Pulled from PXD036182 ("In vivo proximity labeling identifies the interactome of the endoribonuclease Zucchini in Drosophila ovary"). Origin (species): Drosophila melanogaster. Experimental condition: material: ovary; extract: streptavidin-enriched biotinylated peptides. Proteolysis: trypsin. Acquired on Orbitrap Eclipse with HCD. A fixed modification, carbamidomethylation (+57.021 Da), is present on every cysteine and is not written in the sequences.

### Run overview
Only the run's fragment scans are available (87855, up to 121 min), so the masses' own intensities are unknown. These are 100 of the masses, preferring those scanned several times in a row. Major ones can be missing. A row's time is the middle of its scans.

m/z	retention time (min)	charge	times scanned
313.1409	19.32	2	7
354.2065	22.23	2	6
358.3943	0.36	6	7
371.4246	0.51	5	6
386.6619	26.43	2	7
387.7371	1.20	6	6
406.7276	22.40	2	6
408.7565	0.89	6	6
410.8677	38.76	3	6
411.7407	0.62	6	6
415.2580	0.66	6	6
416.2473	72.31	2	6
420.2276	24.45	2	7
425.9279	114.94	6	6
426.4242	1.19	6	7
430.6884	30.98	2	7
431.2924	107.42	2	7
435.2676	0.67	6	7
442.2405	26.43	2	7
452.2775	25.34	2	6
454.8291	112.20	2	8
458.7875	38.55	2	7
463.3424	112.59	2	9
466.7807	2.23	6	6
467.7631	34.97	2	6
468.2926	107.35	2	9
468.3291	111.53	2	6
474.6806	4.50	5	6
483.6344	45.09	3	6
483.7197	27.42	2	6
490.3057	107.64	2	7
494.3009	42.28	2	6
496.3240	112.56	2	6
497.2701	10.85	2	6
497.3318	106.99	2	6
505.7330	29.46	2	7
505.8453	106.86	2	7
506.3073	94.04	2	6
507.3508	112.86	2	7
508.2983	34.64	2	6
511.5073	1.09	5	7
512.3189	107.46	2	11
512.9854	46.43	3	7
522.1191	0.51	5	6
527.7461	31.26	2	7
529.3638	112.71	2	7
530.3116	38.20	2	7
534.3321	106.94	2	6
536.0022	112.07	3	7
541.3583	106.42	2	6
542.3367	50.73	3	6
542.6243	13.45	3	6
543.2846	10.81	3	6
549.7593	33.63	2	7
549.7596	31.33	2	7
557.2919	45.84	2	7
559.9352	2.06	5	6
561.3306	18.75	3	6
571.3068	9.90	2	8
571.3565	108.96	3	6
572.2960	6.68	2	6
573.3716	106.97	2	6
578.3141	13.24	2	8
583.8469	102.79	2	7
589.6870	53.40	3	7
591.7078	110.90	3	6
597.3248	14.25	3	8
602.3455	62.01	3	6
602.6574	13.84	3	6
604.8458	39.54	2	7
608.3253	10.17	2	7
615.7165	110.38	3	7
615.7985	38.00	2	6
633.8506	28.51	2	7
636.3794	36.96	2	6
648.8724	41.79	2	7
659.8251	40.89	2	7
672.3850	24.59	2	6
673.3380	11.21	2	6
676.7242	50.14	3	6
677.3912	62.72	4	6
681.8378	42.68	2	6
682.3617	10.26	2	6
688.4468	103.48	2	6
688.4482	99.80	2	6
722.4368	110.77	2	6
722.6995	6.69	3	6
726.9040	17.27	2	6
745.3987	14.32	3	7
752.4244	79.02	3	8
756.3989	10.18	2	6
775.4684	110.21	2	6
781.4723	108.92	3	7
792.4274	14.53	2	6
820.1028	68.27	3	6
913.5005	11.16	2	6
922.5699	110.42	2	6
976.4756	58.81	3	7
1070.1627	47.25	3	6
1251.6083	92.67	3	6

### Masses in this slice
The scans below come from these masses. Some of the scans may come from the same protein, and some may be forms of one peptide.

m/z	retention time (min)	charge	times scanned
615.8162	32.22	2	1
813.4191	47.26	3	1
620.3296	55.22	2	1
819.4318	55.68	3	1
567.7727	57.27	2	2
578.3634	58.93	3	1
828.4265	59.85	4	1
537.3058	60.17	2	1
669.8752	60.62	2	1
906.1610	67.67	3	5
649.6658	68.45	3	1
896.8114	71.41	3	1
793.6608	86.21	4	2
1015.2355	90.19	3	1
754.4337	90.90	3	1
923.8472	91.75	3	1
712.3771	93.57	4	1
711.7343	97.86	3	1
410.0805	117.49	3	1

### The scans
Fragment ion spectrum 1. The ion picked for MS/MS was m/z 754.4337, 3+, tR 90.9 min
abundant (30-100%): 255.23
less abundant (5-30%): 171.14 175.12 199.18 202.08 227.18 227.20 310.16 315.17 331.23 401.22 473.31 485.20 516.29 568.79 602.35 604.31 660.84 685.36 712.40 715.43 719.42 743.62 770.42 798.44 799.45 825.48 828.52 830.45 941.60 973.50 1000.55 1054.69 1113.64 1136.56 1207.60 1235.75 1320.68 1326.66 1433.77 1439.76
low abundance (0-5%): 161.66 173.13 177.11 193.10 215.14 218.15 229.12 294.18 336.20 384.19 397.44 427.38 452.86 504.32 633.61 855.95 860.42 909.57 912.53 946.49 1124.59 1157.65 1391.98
Candidates:
#1 KLLEECSLYALLILEAALAK (almost certain)
Source protein: Nuclear pore complex protein Nup205 (Nup205, Q8IQV9)
Peak labels:
218.15 y(2)
331.23 y(3)
473.31 y(5)
568.79 b(9)^2+
602.35 y(6)
604.31 b(10)^2+
660.84 b(11)^2+
715.43 y(7)
828.52 y(8)
860.42 b(7)
941.60 y(9)
973.50 b(8)
1054.69 y(10)
1136.56 b(9)
1207.60 b(10)
1320.68 b(11)
1433.77 b(12)
Probable second peptide in the scan: SNILDSICFVLGISNLQNVR (3+, m/z 754.74): y(1) 175.12, b(2) 202.08, b(3) 315.17, y(4) 516.29, y(7) 830.45, y(9) 1000.55, y(10) 1113.64

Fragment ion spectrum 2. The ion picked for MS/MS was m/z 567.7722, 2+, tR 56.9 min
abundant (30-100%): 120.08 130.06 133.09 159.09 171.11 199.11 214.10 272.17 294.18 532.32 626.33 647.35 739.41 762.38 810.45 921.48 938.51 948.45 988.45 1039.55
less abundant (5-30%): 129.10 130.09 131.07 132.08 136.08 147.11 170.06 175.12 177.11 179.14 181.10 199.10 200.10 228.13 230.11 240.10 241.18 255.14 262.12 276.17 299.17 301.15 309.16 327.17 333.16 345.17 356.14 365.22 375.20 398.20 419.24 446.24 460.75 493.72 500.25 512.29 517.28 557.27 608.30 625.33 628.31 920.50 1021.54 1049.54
Candidates:
#1 WWDDLFPR (almost certain)
Source protein: Protein palisade (psd, Q9VMK3)
Peak labels:
120.08 imm. F
159.09 imm. W
175.12 y(1)
255.14 y(2)-NH3
272.17 y(2)
345.17 a(2)
419.24 y(3)
532.32 y(4)
647.35 y(5)
762.38 y(6)
948.45 y(7)

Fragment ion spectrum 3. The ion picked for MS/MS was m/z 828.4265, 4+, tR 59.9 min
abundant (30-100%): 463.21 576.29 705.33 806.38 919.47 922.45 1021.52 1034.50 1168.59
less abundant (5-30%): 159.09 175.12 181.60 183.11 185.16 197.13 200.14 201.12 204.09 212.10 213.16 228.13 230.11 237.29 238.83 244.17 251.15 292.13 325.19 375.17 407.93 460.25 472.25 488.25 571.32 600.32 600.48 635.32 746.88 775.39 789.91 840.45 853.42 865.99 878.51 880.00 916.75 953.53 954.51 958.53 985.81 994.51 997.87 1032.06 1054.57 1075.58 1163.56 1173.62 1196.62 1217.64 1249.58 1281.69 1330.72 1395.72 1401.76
Candidates:
#1 SPLAKEVDLTYIAKVTQGFSGADLTEICQR (highly likely)
Source protein: Transitional endoplasmic reticulum ATPase TER94 (TER94, Q7KN62)
Peak labels:
175.12 y(1)
292.13 internal GFS
463.21 y(3)
576.29 y(4)
600.32 b(11)-H2O^2+
705.33 y(5)
806.38 y(6)
840.45 b(8)
919.47 y(7)
953.53 b(9)
1054.57 b(10)
1196.62 b(23)^2+
1217.64 b(11)
1249.58 y(11)
1330.72 b(12)
1401.76 b(13)

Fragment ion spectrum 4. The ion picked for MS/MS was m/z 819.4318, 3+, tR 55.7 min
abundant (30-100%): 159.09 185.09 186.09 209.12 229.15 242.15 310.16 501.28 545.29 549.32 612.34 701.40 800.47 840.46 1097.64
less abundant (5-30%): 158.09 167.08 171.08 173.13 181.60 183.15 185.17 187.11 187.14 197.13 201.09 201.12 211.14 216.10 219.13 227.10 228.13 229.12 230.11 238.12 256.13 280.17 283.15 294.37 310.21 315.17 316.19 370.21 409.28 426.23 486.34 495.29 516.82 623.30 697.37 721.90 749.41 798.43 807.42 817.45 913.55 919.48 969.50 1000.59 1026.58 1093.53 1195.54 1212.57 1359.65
Candidates:
#1 LQQLELDEENFPSLVTVK[Biotin]K (about even)
#2 LQQLELDEENFPSLVTVKK[Biotin] (less likely)
Source protein: Bystin (bys, P51406)
Peak labels under the best match:
242.15 b(2)
370.21 b(3)
501.28 y(2)
549.32 y(8)^2+
612.34 b(5)
701.40 y(4)
800.47 y(5)
913.55 y(6)
969.50 b(8)
1000.59 y(7)
1097.64 y(8)
1195.54 b(10)-NH3
1212.57 b(10)
1359.65 b(11)

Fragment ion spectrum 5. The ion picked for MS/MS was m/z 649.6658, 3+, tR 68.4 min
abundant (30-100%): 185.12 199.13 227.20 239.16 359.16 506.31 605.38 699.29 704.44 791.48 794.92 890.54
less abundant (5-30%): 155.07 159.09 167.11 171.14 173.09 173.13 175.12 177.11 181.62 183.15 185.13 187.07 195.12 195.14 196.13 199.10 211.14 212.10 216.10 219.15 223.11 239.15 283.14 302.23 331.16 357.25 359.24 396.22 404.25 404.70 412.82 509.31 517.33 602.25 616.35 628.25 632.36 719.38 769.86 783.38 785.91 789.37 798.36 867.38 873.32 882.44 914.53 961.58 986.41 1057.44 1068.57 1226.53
Candidates:
#1 ATGEPPCCLAVSVVFALR (almost certain)
Source protein: RE51958p (CG6045, Q86NS1)
Peak labels:
173.09 b(2)
175.12 y(1)
185.13 internal LA
187.07 internal GE
212.10 b(3)-H2O
331.16 a(4)
359.16 b(4)
359.24 y(3)
506.31 y(4)
605.38 y(5)
628.25 internal PPCCL
699.29 internal PPCCLA
704.44 y(6)
785.91 y(14)-H2O^2+
791.48 y(7)
794.92 y(14)^2+
873.32 b(8)
890.54 y(8)
961.58 y(9)
986.41 b(9)
1057.44 b(10)

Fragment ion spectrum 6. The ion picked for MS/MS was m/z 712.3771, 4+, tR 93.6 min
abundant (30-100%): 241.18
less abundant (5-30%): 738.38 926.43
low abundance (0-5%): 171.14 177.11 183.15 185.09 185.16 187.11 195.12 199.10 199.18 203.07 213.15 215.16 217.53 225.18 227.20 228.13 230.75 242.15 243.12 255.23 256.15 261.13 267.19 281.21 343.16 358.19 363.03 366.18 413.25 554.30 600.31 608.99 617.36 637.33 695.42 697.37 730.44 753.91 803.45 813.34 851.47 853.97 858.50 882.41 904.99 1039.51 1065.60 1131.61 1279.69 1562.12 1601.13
Candidates:
#1 DSMTSKYLLTTVINDVTLLTGKMSSK (almost certain)
Source protein: Nuclear pore complex protein Nup205 (Nup205, Q8IQV9)
Peak labels:
203.07 b(2)
637.33 y(6)
697.37 y(13)^2+
738.38 y(7)
753.91 y(14)^2+
803.45 y(15)^2+
813.34 b(7)
851.47 y(8)
853.97 y(16)^2+
926.43 b(8)
1039.51 b(9)
1065.60 y(10)
1279.69 y(12)

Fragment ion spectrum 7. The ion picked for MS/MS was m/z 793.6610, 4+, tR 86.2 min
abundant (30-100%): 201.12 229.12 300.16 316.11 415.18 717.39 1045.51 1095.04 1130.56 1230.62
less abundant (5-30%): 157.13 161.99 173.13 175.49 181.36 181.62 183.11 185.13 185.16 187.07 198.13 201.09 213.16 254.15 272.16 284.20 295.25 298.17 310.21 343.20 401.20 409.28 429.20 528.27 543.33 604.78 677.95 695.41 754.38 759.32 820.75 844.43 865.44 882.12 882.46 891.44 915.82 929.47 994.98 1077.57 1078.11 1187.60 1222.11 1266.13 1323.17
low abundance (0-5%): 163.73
Candidates:
#1 IDAEVLASLAVTMENFRYAMTKSSPSALR (almost certain)
Source protein: Transitional endoplasmic reticulum ATPase TER94 (TER94, Q7KN62)
Peak labels:
157.13 internal LA-CO
185.13 internal LA
185.16 internal VL-CO
187.07 internal DA
201.09 internal AE
201.12 a(2)
213.16 internal VL
229.12 b(2)
272.16 a(3)
284.20 internal VLA
300.16 b(3)
316.11 internal DAE
343.20 internal ASLA
401.20 a(4)
415.18 internal DAEV
429.20 b(4)
528.27 b(5)
543.33 y(5)
717.39 y(7)
820.75 y(22)^3+
844.43 y(23)^3+
882.12 y(24)^3+
882.46 y(24)^3+ isotope
929.47 y(16)^2+
994.98 y(17)^2+
1045.51 y(18)^2+
1077.57 y(10)
1095.04 y(19)^2+
1130.56 y(20)^2+
1222.11 y(22)-NH3^2+
1230.62 y(22)^2+
1266.13 y(23)^2+

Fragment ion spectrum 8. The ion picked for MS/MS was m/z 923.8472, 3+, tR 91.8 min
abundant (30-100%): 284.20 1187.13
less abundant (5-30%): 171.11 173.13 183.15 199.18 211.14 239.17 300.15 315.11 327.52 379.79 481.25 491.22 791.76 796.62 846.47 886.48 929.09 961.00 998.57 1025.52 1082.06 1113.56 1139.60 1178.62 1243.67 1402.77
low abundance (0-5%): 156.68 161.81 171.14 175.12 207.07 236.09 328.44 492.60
Candidates:
#1 GIILPLLEGGDCTLREAIIFGSVVAR (highly likely)
Source protein: Bystin (bys, P51406)
Peak labels:
171.11 b(2)
175.12 y(1)
183.15 internal LP-CO
211.14 internal LP
284.20 b(3)
300.15 internal LEG
846.47 y(15)^2+
961.00 y(18)^2+
1025.52 y(19)^2+
1082.06 y(20)^2+
1178.62 y(22)-NH3^2+
1187.13 y(22)^2+
1243.67 y(23)^2+

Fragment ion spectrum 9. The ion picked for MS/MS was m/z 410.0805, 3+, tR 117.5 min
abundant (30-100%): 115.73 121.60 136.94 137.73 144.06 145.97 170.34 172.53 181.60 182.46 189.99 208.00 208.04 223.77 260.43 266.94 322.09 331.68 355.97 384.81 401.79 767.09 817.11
Candidates: no peptide assigned

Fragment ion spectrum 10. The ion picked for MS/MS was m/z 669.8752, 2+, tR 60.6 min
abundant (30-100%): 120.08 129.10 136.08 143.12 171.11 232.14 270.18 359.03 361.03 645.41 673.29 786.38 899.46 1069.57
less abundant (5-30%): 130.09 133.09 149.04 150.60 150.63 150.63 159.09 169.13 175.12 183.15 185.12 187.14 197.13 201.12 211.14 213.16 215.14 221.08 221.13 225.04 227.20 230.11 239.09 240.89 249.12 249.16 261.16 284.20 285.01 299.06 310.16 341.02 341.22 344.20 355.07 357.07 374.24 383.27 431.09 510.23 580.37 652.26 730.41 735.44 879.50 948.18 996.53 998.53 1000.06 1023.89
Candidates:
#1 GLVAVLLYYDGR (almost certain)
Source protein: Nuclear pore complex protein Nup205 (Nup205, Q8IQV9)
Peak labels:
136.08 imm. Y
143.12 a(2)
171.11 b(2)
175.12 y(1)
232.14 y(2)
270.18 b(3)
284.20 internal LVA
341.22 b(4)
383.27 internal LVAV
510.23 y(4)
673.29 y(5)
786.38 y(6)
899.46 y(7)
998.53 y(8)
1069.57 y(9)

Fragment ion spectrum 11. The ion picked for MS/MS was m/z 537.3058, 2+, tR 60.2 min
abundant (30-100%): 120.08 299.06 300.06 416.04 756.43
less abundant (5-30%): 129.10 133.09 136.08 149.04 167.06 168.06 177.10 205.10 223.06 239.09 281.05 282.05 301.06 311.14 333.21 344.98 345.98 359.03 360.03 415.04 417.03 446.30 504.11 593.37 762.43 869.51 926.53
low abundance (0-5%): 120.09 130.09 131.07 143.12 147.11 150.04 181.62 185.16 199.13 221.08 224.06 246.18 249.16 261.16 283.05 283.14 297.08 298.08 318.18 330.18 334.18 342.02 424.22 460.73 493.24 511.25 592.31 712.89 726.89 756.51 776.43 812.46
Candidates:
#1 FGIYFLSVK (almost certain)
Source protein: Intermembrane lipid transfer protein Vps13 (Vps13, A1Z713)
Peak labels:
120.08 imm. F
129.10 y(1)-H2O
130.09 y(1)-NH3
136.08 imm. Y
147.11 y(1)
177.10 a(2)
205.10 b(2)
246.18 y(2)
318.18 b(3)
333.21 y(3)
334.18 internal GIY
424.22 internal IYF
446.30 y(4)
511.25 internal YFLS
593.37 y(5)
756.43 y(6)
869.51 y(7)
926.53 y(8)

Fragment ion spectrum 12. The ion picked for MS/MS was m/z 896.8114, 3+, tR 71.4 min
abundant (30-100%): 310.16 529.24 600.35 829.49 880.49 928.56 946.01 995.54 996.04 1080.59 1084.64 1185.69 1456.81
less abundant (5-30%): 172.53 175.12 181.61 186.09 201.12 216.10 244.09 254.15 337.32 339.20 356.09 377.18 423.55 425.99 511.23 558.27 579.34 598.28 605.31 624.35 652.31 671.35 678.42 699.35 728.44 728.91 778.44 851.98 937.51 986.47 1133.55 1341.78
Candidates:
#1 SSK[Biotin]GLVMGFVDGVTGVVTKPVTGAR (highly likely)
Source protein: Intermembrane lipid transfer protein Vps13 (Vps13, A1Z713)
Peak labels:
175.12 y(1)
201.12 internal VT
511.23 b(3)-H2O
529.24 b(3)
558.27 b(9)-H2O^2+
600.35 y(6)
671.35 a(5)
699.35 b(5)
728.44 y(7)
728.91 y(15)^2+
778.44 y(16)^2+
829.49 y(8)
880.49 y(18)^2+
928.56 y(9)
946.01 y(19)^2+
986.47 b(8)
995.54 y(20)^2+
996.04 y(20)^2+ isotope
1080.59 y(22)^2+
1084.64 y(11)
1133.55 b(9)
1185.69 y(12)
1341.78 y(14)
1456.81 y(15)

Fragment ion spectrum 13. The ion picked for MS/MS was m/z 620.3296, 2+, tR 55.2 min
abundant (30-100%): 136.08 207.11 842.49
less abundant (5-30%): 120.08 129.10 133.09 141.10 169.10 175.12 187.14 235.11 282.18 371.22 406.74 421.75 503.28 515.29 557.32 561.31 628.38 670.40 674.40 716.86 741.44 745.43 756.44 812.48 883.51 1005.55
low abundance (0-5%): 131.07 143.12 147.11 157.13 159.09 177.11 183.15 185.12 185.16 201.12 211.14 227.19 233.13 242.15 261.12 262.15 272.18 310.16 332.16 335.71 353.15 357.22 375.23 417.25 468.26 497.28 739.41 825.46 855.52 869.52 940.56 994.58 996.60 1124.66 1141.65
Candidates:
#1 SFYPAIWLSR (almost certain)
Source protein: Intermembrane lipid transfer protein Vps13 (Vps13, A1Z713)
Peak labels:
120.08 imm. F
136.08 imm. Y
141.10 internal PA-CO
159.09 imm. W
169.10 internal PA
175.12 y(1)
201.12 internal LS
207.11 a(2)
233.13 internal YP-CO
235.11 b(2)
261.12 internal YP
262.15 y(2)
282.18 internal PAI
332.16 internal YPA
357.22 y(3)-H2O
375.23 y(3)
421.75 y(7)^2+
468.26 internal PAIW
503.28 y(8)^2+
561.31 y(4)
674.40 y(5)
745.43 y(6)
825.46 y(7)-NH3
842.49 y(7)
1005.55 y(8)

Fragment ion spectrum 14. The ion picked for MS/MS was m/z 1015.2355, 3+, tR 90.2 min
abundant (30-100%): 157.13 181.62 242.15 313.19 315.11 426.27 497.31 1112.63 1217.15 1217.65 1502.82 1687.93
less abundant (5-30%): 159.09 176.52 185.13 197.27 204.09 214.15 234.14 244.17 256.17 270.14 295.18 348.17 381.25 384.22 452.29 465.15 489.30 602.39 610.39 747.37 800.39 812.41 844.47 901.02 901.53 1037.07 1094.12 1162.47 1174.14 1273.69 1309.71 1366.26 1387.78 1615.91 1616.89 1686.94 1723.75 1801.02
Candidates:
#1 AIQLAISCLSSVLAIDFKPNGIEIGVVSK as its M+1 isotope (highly likely)
Source protein: Proteasome subunit alpha type-6 (Prosalpha1, Q9XZJ4)
Peak labels:
157.13 a(2)
185.13 b(2)
214.15 internal IQ-CO
234.14 y(2)
242.15 internal IQ
256.17 internal GVV
295.18 b(3)-H2O
313.19 b(3)
426.27 b(4)
489.30 y(5)
497.31 b(5)
602.39 y(6)
610.39 b(6)
901.53 y(9)
1037.07 y(20)^2+
1112.63 y(11)
1217.15 y(23)^2+
1217.65 y(23)^2+ isotope
1273.69 y(24)^2+
1387.78 y(13)
1502.82 y(14)
1615.91 y(15)
1686.94 y(16)
1687.93 y(16) isotope

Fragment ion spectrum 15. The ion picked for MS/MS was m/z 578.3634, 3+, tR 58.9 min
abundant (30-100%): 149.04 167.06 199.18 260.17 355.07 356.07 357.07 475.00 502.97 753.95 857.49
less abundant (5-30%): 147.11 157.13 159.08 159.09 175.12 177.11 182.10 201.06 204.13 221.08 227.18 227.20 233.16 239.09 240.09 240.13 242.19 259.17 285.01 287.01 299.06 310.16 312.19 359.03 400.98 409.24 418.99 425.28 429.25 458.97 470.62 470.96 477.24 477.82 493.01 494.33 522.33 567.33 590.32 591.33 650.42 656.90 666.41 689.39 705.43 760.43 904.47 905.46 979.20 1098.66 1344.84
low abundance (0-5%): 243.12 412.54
Candidates:
#1 LLPPTILKPAVLWSGK (almost certain)
Source protein: DNA-directed RNA polymerase I subunit RPA1 (RpI1, P91875)
Peak labels:
147.11 y(1)
159.09 imm. W
199.18 a(2)
204.13 y(2)
227.18 b(2)
312.19 internal PTI
409.24 internal LPPT
425.28 internal PTIL
429.25 y(8)^2+
470.62 y(13)^3+
470.96 y(13)^3+ isotope
477.24 y(4)
494.33 a(5)
502.97 y(14)^3+
522.33 b(5)
567.33 internal PAVLW
590.32 y(5)
650.42 internal PPTILK
656.90 y(12)^2+
689.39 y(6)
705.43 y(13)^2+
753.95 y(14)^2+
760.43 y(7)
857.49 y(8)
1098.66 y(10)

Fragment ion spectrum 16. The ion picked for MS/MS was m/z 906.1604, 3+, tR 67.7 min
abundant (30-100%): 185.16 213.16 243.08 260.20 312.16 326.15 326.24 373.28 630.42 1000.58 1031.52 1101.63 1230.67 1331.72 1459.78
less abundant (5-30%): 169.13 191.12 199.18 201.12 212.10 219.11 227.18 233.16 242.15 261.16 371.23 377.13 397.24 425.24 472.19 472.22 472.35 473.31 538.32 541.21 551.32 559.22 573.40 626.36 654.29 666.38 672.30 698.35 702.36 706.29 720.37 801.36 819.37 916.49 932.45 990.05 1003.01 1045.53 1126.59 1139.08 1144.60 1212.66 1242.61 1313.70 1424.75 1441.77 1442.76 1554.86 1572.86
Candidates:
#1 LLLTEQALGVLSNMKVYDQQPDLK (about even)
Source protein: Nuclear pore complex protein Nup205 (Nup205, Q8IQV9), if the peptide is right
Peak labels:
199.18 a(2)
227.18 b(2)
260.20 y(2)

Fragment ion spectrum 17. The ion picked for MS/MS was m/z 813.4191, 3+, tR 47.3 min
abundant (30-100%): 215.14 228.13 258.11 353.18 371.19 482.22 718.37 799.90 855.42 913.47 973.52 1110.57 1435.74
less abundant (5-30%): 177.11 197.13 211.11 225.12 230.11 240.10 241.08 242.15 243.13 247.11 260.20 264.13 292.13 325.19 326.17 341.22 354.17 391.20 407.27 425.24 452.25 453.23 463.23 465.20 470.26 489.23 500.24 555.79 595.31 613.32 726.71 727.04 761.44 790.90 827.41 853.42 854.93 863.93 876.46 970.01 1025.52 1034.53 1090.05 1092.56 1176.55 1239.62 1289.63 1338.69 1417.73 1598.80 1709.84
Candidates:
#1 ELQELVQYPVEHPDK[Biotin]FLK (highly likely)
Source protein: Transitional endoplasmic reticulum ATPase TER94 (TER94, Q7KN62)
Peak labels:
197.13 internal PV
215.14 a(2)
225.12 b(2)-H2O
228.13 internal VQ
230.11 internal QE-CO
240.10 internal QE-H2O
242.15 internal LQ
243.13 b(2)
258.11 internal QE
260.20 y(2)
264.13 internal QY-CO
292.13 internal QY
326.17 internal PVE
341.22 internal LVQ
353.18 b(3)-H2O
354.17 b(3)-NH3
371.19 b(3)
391.20 internal VQY
407.27 y(3)
463.23 internal PVEH
470.26 internal QELV
482.22 b(4)-H2O
489.23 internal YPVE
500.24 b(4)
555.79 y(7)^2+
595.31 b(5)-H2O
613.32 b(5)
718.37 y(10)^2+
761.44 y(4)
790.90 y(11)-H2O^2+
799.90 y(11)^2+
827.41 internal PDK[Biotin]FL
854.93 y(12)-H2O^2+
855.42 y(12)-NH3^2+
863.93 y(12)^2+
876.46 y(5)
913.47 y(13)^2+
970.01 y(14)^2+
973.52 y(6)
1025.52 y(15)-H2O^2+
1034.53 y(15)^2+
1090.05 y(16)-NH3^2+
1092.56 y(7)-H2O
1110.57 y(7)
1239.62 y(8)
1338.69 y(9)
1417.73 y(10)-H2O
1435.74 y(10)
1598.80 y(11)
1709.84 y(12)-NH3

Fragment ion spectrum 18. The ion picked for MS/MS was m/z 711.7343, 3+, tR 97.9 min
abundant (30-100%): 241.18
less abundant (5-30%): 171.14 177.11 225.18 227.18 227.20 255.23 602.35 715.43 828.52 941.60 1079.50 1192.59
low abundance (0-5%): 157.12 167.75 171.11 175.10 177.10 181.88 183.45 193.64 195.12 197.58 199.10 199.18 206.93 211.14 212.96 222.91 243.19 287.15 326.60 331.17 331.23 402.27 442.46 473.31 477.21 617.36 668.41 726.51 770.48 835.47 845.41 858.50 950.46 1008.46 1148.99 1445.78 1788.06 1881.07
Relative to scan 1, the neutral mass is about 128.10 Da lighter. Shared peaks include scan 1's y(3), y(5), y(6), y(7), y(8) and y(9). Moved by the same mass: scan 1's b(8) to 845.41 (b(7) here), b(9) to 1008.46 (b(8) here), b(10) to 1079.50 (b(9) here), b(11) to 1192.59 (b(10) here).
Candidates:
#1 LLEECSLYALLILEAALAK (almost certain)
Source protein: Nuclear pore complex protein Nup205 (Nup205, Q8IQV9)
Peak labels:
199.18 a(2)
227.18 b(2)
331.23 y(3)
402.27 y(4)
473.31 y(5)
602.35 y(6)
715.43 y(7)
828.52 y(8)
845.41 b(7)
941.60 y(9)
1008.46 b(8)
1079.50 b(9)
1192.59 b(10)

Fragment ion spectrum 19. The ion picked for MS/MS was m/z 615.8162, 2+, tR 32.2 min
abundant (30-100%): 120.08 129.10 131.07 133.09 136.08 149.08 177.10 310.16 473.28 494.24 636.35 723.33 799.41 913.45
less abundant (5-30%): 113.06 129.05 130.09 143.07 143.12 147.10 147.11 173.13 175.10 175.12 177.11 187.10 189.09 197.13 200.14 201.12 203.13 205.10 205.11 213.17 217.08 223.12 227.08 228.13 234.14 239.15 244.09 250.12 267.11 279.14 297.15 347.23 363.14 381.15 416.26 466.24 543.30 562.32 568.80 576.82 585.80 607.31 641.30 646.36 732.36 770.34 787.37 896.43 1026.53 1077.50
Candidates:
#1 GFINYYGLQR (almost certain)
Source protein: Pseudouridylate synthase 7 homolog (Pus7, Q9VSK9)
Peak labels:
120.08 imm. F
136.08 imm. Y
175.12 y(1)
177.10 a(2)
205.10 b(2)
416.26 y(3)
473.28 y(4)
607.31 parent-NH3^2+
636.35 y(5)
799.41 y(6)
896.43 y(7)-NH3
913.45 y(7)
1026.53 y(8)

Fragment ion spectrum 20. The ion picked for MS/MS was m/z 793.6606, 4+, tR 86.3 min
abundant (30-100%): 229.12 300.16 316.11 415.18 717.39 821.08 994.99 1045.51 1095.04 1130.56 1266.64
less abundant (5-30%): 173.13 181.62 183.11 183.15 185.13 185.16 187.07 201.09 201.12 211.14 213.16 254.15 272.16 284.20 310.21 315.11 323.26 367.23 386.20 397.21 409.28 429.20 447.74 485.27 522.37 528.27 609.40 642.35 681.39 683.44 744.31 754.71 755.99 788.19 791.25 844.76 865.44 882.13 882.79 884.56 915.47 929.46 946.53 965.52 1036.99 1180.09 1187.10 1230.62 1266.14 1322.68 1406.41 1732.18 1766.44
Same precursor as scan 7 and at about the same time. The peaks in common include scan 7's y(16)^2+, y(17)^2+, y(18)^2+, y(19)^2+, y(20)^2+, y(22)^2+, y(23)^2+ and y(24)^3+.
Candidates:
#1 IDAEVLASLAVTMENFRYAMTKSSPSALR (almost certain)
Source protein: Transitional endoplasmic reticulum ATPase TER94 (TER94, Q7KN62)
Peak labels:
185.13 internal LA
185.16 internal VL-CO
187.07 internal DA
201.09 internal AE
201.12 a(2)
213.16 internal VL
229.12 b(2)
272.16 a(3)
284.20 internal VLA
300.16 b(3)
316.11 internal DAE
415.18 internal DAEV
429.20 b(4)
528.27 b(5)
717.39 y(7)
882.13 y(24)^3+
929.46 y(16)^2+
946.53 y(9)
994.99 y(17)^2+
1036.99 y(18)-NH3^2+
1045.51 y(18)^2+
1095.04 y(19)^2+
1130.56 y(20)^2+
1187.10 y(21)^2+
1230.62 y(22)^2+
1266.14 y(23)^2+
1266.64 y(23)^2+ isotope
1322.68 y(24)^2+

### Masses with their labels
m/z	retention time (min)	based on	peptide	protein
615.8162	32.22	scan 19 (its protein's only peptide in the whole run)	GFINYYGLQR	Pus7 (rests on one peptide)
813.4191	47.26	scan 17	ELQELVQYPVEHPDK[Biotin]FLK	TER94
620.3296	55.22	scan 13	SFYPAIWLSR	Vps13
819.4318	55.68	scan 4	LQQLELDEENFPSLVTVK[Biotin]K (site uncertain)	bys
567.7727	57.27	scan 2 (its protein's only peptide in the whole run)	WWDDLFPR	psd (rests on one peptide)
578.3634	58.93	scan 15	LLPPTILKPAVLWSGK	RpI1
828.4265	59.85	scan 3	SPLAKEVDLTYIAKVTQGFSGADLTEICQR	TER94
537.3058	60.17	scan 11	FGIYFLSVK	Vps13
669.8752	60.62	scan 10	GLVAVLLYYDGR	Nup205
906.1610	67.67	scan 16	LLLTEQALGVLSNMKVYDQQPDLK (uncertain)	Nup205, if the peptide is right
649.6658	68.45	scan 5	ATGEPPCCLAVSVVFALR	RE51958p (Q86NS1)
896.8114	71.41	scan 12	SSK[Biotin]GLVMGFVDGVTGVVTKPVTGAR	Vps13
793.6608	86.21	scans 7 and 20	IDAEVLASLAVTMENFRYAMTKSSPSALR	TER94
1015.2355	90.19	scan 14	AIQLAISCLSSVLAIDFKPNGIEIGVVSK as its M+1 isotope	Prosalpha1
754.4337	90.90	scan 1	KLLEECSLYALLILEAALAK	Nup205
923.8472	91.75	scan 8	GIILPLLEGGDCTLREAIIFGSVVAR	bys
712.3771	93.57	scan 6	DSMTSKYLLTTVINDVTLLTGKMSSK	Nup205
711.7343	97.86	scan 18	LLEECSLYALLILEAALAK	Nup205
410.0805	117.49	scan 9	no label	-

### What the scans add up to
- Scans 1, 6, 10 and 18: 4 peptides of Nuclear pore complex protein Nup205 (Nup205, Q8IQV9). These scans cover residues 145-156, 841-860 and 1883-1908 of its 2090 residues. Scan 16 may belong here too.
- Scans 3, 7, 17 and 20: 3 peptides of Transitional endoplasmic reticulum ATPase TER94 (TER94, Q7KN62). These scans cover residues 434-462, 485-502 and 661-690 of its 801 residues.
- Scans 4 and 8: 2 peptides of Bystin (bys, P51406). These scans cover residues 59-77 and 270-295 of its 436 residues.
- Scans 11, 12 and 13: 3 peptides of Intermembrane lipid transfer protein Vps13 (Vps13, A1Z713). These scans cover residues 1465-1473, 2765-2774 and 3094-3118 of its 3321 residues.